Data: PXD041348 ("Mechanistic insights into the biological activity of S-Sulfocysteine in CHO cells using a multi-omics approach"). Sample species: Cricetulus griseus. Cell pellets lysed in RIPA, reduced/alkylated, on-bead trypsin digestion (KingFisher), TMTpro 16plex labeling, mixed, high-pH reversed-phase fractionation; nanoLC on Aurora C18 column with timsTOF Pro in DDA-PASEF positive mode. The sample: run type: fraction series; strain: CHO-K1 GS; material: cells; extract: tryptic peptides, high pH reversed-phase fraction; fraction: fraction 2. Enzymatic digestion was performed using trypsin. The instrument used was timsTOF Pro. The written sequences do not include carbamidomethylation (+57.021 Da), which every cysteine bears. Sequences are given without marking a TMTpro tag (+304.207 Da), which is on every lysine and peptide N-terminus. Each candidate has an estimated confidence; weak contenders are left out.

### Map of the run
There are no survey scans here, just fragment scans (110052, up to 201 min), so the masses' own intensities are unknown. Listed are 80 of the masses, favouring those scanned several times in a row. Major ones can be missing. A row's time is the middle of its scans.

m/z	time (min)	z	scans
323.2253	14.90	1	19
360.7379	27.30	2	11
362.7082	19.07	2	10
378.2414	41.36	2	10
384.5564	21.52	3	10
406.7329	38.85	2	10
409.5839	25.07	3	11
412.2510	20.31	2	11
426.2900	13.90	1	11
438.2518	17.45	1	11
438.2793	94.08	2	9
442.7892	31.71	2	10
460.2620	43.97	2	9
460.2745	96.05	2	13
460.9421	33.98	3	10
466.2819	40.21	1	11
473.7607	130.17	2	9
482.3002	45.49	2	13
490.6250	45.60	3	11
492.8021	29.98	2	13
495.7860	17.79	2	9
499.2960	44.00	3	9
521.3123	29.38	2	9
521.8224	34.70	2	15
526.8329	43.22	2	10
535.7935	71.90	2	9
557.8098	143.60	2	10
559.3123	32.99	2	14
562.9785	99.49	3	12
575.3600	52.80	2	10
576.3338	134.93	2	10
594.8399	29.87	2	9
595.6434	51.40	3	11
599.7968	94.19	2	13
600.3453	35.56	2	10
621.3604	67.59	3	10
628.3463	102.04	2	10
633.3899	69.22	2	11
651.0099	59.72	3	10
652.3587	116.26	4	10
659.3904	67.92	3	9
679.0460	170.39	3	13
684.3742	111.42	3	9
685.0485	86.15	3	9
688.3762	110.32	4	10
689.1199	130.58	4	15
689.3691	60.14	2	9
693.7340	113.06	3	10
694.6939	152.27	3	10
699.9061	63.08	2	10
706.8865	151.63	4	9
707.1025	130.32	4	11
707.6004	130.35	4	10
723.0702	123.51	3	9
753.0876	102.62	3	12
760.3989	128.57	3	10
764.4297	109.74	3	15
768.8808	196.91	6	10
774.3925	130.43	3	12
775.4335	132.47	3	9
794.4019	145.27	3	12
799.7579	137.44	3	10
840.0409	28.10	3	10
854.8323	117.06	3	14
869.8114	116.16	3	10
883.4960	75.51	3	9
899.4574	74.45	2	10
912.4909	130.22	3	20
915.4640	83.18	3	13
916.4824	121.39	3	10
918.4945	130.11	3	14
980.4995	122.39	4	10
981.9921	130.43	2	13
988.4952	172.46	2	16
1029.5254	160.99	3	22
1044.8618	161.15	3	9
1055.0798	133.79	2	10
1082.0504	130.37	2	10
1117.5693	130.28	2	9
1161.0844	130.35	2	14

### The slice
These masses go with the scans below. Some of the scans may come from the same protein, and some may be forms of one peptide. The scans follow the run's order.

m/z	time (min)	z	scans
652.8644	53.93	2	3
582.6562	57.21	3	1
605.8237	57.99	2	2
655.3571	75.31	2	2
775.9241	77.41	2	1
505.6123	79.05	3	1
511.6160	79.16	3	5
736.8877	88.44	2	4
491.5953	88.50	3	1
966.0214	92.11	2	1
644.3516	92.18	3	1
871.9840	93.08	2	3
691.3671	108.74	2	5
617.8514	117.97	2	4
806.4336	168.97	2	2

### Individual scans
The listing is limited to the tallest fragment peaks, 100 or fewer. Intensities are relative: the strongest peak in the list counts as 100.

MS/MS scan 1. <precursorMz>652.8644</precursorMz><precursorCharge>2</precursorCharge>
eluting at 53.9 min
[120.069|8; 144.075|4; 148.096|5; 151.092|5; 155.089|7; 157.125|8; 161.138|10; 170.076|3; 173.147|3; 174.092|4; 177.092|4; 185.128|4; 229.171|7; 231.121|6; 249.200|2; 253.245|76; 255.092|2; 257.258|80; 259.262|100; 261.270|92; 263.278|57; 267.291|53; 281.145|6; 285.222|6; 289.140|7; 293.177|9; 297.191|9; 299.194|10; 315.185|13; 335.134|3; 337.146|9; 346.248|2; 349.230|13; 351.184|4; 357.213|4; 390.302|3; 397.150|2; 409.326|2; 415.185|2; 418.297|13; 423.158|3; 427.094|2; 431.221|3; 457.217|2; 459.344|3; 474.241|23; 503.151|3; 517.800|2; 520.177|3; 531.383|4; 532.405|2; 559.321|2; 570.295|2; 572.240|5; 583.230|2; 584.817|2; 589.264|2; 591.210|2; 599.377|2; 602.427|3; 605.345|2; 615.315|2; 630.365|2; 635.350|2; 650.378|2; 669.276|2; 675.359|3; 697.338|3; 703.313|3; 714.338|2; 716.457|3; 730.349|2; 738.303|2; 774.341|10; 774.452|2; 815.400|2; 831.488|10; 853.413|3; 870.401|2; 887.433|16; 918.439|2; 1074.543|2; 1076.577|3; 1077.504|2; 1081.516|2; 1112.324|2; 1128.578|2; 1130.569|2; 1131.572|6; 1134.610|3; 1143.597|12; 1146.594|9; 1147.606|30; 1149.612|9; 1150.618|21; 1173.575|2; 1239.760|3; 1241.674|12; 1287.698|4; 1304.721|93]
Shortlist:
  IIANDQGNR [fair]
Fragment assignments:
1304.721: p
474.241: y4
887.433: y8
418.297: b1
774.341: y7
831.488: b5
572.240: y5-NH3
531.383: b2
716.457: b4
703.313: y6
602.427: b3
390.302: a1
589.264: y5
457.217: y4-NH3
870.401: y8-NH3

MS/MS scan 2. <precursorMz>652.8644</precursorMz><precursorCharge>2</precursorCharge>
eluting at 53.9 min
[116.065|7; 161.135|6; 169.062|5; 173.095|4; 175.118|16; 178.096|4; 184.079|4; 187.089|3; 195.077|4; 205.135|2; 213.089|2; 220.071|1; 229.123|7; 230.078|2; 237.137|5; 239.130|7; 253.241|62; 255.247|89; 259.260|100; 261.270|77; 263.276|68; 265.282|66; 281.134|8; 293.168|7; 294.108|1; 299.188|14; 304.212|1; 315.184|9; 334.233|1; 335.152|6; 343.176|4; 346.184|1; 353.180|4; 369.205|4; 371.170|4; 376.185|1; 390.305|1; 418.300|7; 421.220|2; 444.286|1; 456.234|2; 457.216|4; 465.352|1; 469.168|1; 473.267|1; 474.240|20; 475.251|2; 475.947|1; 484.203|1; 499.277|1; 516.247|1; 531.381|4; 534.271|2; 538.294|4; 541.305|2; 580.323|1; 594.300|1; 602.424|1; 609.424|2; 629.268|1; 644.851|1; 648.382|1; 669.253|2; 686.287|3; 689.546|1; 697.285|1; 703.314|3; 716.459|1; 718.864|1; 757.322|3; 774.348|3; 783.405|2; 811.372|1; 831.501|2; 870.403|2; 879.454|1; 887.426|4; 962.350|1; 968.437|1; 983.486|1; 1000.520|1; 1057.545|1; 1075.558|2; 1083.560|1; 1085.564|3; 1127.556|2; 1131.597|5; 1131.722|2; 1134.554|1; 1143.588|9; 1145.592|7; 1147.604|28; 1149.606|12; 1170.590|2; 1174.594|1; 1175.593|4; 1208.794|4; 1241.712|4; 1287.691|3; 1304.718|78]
Shortlist:
  IIANDQGNR [good]
Fragment assignments:
1304.718: p
474.240: y4
175.118: y1
418.300: b1
457.216: y4-NH3
887.426: y8
531.381: b2
703.314: y6
757.322: y7-NH3
774.348: y7
686.287: y6-NH3
831.501: b5
870.403: y8-NH3
456.234: y4-H2O
716.459: b4
346.184: y3
390.305: a1
602.424: b3

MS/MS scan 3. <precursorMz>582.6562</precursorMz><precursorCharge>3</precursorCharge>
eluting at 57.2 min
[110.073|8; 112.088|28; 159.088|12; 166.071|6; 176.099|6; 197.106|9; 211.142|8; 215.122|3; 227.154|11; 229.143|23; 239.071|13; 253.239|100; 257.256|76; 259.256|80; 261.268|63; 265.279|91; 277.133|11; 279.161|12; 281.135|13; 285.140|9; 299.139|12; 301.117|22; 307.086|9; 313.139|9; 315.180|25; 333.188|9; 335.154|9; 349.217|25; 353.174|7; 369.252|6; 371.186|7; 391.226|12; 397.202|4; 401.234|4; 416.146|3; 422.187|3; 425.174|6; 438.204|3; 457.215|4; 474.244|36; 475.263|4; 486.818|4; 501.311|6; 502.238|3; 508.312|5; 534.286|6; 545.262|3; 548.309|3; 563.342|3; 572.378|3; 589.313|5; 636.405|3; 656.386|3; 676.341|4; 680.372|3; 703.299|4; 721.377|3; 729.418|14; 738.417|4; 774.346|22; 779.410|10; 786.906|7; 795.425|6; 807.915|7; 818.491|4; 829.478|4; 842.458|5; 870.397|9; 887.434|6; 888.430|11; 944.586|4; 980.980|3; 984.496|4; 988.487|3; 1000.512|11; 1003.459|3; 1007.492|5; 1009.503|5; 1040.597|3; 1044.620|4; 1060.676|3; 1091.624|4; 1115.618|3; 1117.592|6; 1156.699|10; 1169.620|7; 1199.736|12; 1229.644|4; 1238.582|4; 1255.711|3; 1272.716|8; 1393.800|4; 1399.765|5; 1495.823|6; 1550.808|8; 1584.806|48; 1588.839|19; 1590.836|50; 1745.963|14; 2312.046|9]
Against scan 2, this peptide measures about 441.23 Da heavier. Shared peaks include that scan's y4, y6, y7 and y8. Moved by the same mass: that scan's b5 to 1272.716 (b9 here).
Shortlist:
  GRVEIIANDQGNR [tentative]
Fragment assignments:
474.244: y4
112.088: Imm-R-NH3
774.346: y7
729.418: b11++
1745.963: p
1000.512: y9
870.397: y8-NH3
1272.716: b9
501.311: b2-NH3
887.434: y8
486.818: b6++
457.215: y4-NH3
703.299: y6
1255.711: b9-NH3

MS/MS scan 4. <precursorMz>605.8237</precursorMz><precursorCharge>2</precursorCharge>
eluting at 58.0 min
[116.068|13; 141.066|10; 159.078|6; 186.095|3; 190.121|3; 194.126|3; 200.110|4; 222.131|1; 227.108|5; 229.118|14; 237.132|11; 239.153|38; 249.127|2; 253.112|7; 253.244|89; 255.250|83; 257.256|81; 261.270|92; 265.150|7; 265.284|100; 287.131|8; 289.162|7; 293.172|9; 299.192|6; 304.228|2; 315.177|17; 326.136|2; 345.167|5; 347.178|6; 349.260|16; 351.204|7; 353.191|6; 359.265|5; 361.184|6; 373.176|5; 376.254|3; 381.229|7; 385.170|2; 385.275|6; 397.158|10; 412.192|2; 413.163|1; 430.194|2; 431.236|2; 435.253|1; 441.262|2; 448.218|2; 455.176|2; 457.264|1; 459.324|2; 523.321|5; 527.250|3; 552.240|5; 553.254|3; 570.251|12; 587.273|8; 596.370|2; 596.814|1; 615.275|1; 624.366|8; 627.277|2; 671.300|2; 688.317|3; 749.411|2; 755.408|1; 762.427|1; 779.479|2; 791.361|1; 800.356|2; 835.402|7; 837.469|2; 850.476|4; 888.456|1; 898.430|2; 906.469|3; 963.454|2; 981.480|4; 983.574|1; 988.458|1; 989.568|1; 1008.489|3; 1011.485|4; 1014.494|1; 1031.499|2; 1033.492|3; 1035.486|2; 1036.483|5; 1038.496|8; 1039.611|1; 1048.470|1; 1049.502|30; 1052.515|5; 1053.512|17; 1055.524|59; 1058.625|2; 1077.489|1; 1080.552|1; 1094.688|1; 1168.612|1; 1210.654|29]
Shortlist:
  AFTPEGER [speculative]
Fragment assignments:
570.251: y5-NH3
624.366: b3
587.273: y5
287.131: y2-NH3
835.402: y7
361.184: y3
523.321: b2
850.476: b5
688.317: y6
376.254: b1
671.300: y6-NH3
596.370: a3
596.814: p-H2O++

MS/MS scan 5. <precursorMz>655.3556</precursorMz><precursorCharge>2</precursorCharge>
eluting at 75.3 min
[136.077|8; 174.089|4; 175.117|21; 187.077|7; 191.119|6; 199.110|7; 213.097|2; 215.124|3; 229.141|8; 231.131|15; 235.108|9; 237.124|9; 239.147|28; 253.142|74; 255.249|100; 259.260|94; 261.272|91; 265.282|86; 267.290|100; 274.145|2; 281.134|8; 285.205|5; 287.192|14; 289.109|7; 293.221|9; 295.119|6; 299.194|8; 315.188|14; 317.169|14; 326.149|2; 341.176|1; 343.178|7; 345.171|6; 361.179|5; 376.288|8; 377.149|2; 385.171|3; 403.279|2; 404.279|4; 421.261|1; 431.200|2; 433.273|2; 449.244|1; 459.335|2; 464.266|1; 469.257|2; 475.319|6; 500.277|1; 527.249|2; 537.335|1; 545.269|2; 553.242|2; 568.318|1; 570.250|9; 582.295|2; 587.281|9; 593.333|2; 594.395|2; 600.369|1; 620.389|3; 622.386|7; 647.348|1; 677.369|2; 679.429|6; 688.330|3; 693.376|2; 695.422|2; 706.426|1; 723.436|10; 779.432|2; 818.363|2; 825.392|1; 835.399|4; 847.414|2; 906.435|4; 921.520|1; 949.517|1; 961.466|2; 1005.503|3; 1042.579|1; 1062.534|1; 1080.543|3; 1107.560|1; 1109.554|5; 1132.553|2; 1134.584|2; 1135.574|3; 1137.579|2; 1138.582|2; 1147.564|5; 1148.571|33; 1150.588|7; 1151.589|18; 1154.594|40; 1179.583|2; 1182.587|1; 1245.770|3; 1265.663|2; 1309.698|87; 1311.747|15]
Shortlist:
  VAFTPEGER [fair]
Fragment assignments:
1309.698: p
175.117: y1
723.436: b4
570.250: y5-NH3
587.281: y5
376.288: a1
622.386: b3
343.178: y3-H2O
475.319: b2
361.179: y3
906.435: y8
835.399: y7
404.279: b1
1135.574: b8
688.330: y6
818.363: y7-NH3
594.395: a3
949.517: b6

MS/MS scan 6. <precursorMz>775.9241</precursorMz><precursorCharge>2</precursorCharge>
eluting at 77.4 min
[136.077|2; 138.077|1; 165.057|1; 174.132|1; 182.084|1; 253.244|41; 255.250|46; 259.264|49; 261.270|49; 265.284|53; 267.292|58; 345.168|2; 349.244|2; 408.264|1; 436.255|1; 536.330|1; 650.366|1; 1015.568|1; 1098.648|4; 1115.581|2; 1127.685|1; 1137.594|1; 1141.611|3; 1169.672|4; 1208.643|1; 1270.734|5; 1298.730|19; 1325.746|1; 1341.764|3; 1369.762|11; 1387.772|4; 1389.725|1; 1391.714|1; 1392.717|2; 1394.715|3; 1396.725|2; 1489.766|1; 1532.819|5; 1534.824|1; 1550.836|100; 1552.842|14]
Shortlist:
  MKETAEAY [fair]
Fragment assignments:
1550.836: p
1298.730: b6
1369.762: b7
1270.734: a6
1169.672: b5
1098.648: b4
1341.764: a7
136.077: Imm-Y
1115.581: y7
436.255: b1
182.084: y1
408.264: a1

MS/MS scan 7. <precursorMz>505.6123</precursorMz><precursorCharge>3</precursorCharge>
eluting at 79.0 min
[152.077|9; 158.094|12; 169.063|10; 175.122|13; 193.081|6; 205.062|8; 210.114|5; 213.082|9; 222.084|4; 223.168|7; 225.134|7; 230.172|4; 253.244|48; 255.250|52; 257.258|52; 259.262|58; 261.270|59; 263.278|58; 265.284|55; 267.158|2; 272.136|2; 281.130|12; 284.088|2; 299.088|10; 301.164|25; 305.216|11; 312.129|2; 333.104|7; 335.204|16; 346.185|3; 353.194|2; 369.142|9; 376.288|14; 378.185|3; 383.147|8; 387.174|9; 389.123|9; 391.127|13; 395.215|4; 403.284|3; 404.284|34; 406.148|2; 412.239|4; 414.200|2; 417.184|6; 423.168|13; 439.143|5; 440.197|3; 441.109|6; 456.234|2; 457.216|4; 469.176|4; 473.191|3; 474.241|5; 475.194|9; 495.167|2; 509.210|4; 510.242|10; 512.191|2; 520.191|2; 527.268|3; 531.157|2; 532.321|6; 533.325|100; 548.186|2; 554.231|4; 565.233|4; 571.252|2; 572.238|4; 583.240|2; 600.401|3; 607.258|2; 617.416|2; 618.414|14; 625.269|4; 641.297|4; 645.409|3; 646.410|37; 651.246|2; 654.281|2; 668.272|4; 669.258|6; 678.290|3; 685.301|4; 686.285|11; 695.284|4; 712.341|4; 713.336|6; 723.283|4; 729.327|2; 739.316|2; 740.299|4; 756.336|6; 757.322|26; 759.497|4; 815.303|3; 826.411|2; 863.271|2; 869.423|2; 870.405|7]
Relative to scan 2, the neutral mass is about 210.10 Da heavier. Recurring here: that scan's y1, y3 and y4.
Shortlist:
  VEIIAND(-h2o)QGNR [good]
Fragment assignments:
533.325: b2
646.410: b3
404.284: b1
618.414: a3
376.288: a1
175.122: y1
158.094: y1-NH3
305.216: cleaved tag
756.336: y7
474.241: y4
554.231: y5-NH3
457.216: y4-NH3
759.497: b4
668.272: y6-NH3
685.301: y6
346.185: y3
739.316: y7-NH3
869.423: y8
272.136: y2-NH3
456.234: y4-H2O
571.252: y5

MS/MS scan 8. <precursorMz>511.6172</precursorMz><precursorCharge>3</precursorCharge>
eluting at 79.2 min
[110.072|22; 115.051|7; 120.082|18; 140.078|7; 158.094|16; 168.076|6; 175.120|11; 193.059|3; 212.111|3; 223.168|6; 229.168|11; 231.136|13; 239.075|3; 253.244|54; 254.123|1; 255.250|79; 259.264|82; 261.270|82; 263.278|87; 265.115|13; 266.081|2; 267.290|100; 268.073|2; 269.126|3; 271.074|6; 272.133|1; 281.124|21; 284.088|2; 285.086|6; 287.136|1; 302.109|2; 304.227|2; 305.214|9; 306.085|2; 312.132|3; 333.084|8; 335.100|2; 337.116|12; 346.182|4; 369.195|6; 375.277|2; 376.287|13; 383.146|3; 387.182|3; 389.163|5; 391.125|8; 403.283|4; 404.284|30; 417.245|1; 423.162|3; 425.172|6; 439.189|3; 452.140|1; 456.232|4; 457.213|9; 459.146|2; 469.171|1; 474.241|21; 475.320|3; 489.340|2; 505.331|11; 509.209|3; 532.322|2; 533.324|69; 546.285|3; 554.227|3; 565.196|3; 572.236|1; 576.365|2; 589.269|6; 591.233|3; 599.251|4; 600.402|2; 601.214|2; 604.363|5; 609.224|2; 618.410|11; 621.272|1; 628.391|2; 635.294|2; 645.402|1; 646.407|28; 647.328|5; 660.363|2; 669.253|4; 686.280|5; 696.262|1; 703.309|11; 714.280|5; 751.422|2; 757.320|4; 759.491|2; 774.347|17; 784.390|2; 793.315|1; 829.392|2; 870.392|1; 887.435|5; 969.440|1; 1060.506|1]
Relative to scan 7, this peptide measures about 18.01 Da heavier. Shared peaks include that scan's b1, b2, b3, b4, y1, y3 and y4. Shifted by that mass: scan 7's y5 to 589.269, y6 to 703.309, y7 to 774.347, y8 to 887.435.
Shortlist:
  VEIIANDQGNR [firm]
Fragment assignments:
533.324: b2
404.284: b1
646.407: b3
474.241: y4
774.347: y7
158.094: y1-NH3
376.287: a1
175.120: y1
703.309: y6
618.410: a3
505.331: a2
305.214: cleaved tag
457.213: y4-NH3
589.269: y5
887.435: y8
686.280: y6-NH3
757.320: y7-NH3
346.182: y3
456.232: y4-H2O
628.391: b3-H2O
759.491: b4
572.236: y5-NH3
272.133: y2-NH3

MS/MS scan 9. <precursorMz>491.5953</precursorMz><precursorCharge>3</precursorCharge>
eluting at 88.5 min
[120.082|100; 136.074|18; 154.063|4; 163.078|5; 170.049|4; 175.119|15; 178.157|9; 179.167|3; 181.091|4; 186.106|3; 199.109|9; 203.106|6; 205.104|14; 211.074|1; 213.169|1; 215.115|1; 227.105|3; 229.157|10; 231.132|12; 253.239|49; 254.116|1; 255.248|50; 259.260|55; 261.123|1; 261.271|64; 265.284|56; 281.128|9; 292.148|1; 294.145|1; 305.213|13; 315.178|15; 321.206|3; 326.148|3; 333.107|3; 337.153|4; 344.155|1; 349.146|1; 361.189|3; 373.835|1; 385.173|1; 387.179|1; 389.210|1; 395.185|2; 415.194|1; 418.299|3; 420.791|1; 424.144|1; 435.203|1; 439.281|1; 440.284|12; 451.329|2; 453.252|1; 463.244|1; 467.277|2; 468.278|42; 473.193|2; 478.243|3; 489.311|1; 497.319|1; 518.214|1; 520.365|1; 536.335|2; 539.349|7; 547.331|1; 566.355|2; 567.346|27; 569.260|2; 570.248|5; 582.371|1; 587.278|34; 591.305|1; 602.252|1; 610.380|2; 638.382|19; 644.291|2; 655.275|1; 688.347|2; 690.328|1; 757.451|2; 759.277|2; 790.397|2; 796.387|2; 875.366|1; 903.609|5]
Shortlist:
  YVAFTPEGER [firm]
Fragment assignments:
120.082: Imm-F
468.278: b1
587.278: y5
567.346: b2
638.382: b3
136.074: Imm-Y
175.119: y1
305.213: cleaved tag
440.284: a1
539.349: a2
570.248: y5-NH3
294.145: y5++
385.173: int(TPEG)
344.155: y3-NH3

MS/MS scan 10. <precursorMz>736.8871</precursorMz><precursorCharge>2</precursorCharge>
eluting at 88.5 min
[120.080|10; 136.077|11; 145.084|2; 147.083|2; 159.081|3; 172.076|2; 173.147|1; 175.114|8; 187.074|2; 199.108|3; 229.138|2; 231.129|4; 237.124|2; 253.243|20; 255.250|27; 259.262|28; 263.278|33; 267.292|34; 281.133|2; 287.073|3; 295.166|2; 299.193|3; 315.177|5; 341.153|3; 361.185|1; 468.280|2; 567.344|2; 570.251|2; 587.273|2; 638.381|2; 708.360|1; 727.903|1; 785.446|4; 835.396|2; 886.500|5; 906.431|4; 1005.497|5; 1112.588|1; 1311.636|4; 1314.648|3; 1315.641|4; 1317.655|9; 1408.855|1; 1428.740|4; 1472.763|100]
Same neutral mass as scan 9, at another charge and at about the same time. Recurring here: scan 9's b1, b2, b3 and y5.
Shortlist:
  YVAFTPEGER [good]
Fragment assignments:
1472.763: p
136.077: Imm-Y
120.080: Imm-F
886.500: b5
1005.497: y9
906.431: y8
785.446: b4
567.344: b2
468.280: b1
638.381: b3
570.251: y5-NH3
587.273: y5
835.396: y7
1112.588: b7
361.185: y3

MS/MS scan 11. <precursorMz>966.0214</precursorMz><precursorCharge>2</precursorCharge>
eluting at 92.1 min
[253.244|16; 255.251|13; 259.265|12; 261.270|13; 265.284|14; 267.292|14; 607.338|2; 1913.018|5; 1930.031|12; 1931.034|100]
Shortlist:
  TSNPENTVFDAK [tentative]
Fragment assignments:
1931.034: p
607.338: b3

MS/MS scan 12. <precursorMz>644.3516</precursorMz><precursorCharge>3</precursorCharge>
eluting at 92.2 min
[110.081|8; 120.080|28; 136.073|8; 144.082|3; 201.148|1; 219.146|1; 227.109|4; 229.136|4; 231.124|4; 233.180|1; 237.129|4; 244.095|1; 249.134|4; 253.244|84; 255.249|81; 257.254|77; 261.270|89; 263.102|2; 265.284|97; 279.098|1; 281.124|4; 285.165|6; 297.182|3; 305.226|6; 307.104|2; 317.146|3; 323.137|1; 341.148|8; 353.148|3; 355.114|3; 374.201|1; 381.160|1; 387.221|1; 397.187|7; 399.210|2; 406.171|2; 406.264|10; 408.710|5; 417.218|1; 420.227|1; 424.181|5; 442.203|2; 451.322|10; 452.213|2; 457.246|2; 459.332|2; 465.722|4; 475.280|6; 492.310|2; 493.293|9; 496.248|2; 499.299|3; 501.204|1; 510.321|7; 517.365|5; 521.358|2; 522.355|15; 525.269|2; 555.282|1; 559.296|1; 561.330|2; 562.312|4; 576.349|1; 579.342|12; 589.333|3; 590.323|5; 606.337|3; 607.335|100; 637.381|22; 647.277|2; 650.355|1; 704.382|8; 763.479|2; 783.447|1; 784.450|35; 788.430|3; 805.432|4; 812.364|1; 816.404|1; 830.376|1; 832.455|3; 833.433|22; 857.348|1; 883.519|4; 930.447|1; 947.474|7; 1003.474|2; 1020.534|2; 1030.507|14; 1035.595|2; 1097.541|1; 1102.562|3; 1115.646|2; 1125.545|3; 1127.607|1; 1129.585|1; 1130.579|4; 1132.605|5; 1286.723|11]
Shortlist:
  TSNPENTVFDAK [firm]
Fragment assignments:
607.335: b3
784.450: y4
120.080: Imm-F
637.381: y3
833.433: b5
522.355: y2
1030.507: b7-H2O
579.342: a3
406.264: b1
451.322: y1
493.293: b2
704.382: b4
947.474: b6
475.280: b2-H2O
883.519: y5
805.432: a5
816.404: b5-NH3
1129.585: b8-H2O
930.447: b6-NH3

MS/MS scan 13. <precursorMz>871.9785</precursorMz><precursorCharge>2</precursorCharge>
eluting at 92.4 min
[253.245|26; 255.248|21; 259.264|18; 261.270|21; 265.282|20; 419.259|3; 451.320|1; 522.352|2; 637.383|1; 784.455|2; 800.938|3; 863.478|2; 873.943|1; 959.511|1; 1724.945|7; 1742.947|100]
Relative to scan 12, this peptide measures about 188.09 Da lighter. Shared peaks include that scan's y1, y2, y3 and y4.
Shortlist:
  NPENTVFDAK [good]
Fragment assignments:
1742.947: p
419.259: b1
863.478: p-NH3++
522.352: y2
784.455: y4
959.511: b6
451.320: y1
637.383: y3

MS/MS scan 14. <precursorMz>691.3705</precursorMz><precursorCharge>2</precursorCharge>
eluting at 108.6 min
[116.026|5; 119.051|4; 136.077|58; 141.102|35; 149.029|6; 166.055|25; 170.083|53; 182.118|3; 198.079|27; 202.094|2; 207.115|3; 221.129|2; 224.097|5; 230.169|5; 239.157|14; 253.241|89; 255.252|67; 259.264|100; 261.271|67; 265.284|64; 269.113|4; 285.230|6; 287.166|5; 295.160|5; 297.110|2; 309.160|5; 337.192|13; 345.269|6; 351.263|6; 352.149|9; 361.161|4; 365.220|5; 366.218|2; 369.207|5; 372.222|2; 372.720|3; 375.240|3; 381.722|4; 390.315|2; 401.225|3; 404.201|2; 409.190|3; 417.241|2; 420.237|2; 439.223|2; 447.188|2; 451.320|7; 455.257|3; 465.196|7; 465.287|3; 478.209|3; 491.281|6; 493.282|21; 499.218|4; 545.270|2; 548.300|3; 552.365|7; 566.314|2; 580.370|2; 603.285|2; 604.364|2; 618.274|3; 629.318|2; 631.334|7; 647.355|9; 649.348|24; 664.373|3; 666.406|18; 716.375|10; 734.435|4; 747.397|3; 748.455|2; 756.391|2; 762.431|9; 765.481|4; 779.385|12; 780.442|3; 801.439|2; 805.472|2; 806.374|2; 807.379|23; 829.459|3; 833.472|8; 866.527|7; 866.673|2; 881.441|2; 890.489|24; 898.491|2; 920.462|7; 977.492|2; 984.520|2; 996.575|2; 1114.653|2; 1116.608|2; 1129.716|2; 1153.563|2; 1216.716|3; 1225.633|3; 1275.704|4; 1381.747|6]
Shortlist:
  DAGTIAGLNVM(ox) [fair]
Fragment assignments:
166.055: y1
649.348: b4
890.489: b7
716.375: y7-NH3
762.431: b5
833.472: b6
631.334: b4-H2O
491.281: b2
734.435: a5
548.300: b3
420.237: b1
603.285: y6-NH3
805.472: a6

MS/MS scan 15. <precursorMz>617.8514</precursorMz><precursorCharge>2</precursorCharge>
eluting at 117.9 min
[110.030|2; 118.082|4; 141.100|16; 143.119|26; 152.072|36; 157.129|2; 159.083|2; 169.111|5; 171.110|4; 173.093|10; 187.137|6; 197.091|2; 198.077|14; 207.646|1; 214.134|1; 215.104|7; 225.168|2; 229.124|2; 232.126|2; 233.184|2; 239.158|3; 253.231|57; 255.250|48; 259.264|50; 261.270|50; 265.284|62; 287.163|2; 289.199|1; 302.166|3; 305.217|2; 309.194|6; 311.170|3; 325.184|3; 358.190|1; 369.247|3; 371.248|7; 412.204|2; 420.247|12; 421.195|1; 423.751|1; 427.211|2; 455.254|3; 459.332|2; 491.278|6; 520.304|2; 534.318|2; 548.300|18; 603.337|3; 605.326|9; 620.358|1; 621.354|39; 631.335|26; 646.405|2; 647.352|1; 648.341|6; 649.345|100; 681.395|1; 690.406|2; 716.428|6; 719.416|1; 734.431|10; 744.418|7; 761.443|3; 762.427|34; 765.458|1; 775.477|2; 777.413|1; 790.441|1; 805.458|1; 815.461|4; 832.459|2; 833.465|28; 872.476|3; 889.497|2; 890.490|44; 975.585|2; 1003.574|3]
Shortlist:
  DAGTIAGLNV [firm]
Fragment assignments:
649.345: b4
890.490: b7
621.354: a4
762.427: b5
833.465: b6
631.335: b4-H2O
548.300: b3
420.247: b1
734.431: a5
215.104: y2-NH3
744.418: y8
491.278: b2
815.461: y9
872.476: b7-H2O
1003.574: b8
232.126: y2
520.304: a3

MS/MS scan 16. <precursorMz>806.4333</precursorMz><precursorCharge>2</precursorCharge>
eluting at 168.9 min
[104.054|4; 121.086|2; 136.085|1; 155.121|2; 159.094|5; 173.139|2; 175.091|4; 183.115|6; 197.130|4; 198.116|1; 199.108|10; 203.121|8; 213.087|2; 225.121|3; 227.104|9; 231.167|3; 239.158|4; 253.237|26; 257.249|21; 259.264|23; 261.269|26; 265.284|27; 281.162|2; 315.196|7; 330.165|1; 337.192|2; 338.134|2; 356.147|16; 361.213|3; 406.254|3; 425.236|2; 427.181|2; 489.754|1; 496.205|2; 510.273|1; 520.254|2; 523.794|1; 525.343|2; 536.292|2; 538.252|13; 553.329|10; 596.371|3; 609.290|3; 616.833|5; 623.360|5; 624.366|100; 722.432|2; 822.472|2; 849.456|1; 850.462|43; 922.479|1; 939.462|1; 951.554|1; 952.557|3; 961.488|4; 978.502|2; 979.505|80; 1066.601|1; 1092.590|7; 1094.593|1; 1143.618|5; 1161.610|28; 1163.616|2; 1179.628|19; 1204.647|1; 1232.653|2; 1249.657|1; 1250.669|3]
Shortlist:
  TFAPEEISAMVL [firm]
Fragment assignments:
624.366: b3
979.505: b6
850.462: b5
1161.610: b8-H2O
1179.628: b8
356.147: int(PEE)
199.108: int(PE-CO)
553.329: b2
227.104: int(PE)
1092.590: b7
104.054: Imm-M
961.488: b6-H2O
596.371: a3
1250.669: b9
231.167: y2
427.181: int(APEE)
822.472: a5
1232.653: b9-H2O
338.134: int(PEE-H2O)
330.165: int(EIS)

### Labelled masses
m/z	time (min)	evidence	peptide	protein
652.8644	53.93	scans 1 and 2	IIANDQGNR	HSPA5 (or a close relative)
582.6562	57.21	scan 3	GRVEIIANDQGNR (uncertain)	HSPA5, if the peptide is right
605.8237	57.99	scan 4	AFTPEGER (only a guess)	HSPA5, if the peptide is right
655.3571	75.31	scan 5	VAFTPEGER (uncertain)	HSPA5, if the peptide is right
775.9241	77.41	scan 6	MKETAEAY (uncertain)	HSPA5, if the peptide is right
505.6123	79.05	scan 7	VEIIAND(-h2o)QGNR	HSPA5 (or a close relative)
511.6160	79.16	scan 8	VEIIANDQGNR	HSPA5 (or a close relative)
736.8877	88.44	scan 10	YVAFTPEGER	HSPA5
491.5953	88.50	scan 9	YVAFTPEGER	HSPA5
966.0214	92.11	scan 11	TSNPENTVFDAK (uncertain)	HSPA5, if the peptide is right
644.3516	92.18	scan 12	TSNPENTVFDAK	HSPA5
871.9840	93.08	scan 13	NPENTVFDAK	HSPA5
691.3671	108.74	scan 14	DAGTIAGLNVM(ox) (uncertain)	HSPA5, if the peptide is right
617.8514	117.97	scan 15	DAGTIAGLNV	HSPA5 (or a close relative)
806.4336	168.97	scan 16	TFAPEEISAMVL	HSPA5

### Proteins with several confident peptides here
- Scans 2, 7, 8, 9, 10, 12, 13, 15 and 16: 7 peptides of Endoplasmic reticulum chaperone BiP (HSPA5, G3I8R9). These scans cover residues 50-60, 65-74, 85-96, 139-150 and 186-195 of its 654 residues. 3 of the peptides could also come from a close relative. Scans 1, 3, 4, 5, 6, 11 and 14 may belong here too.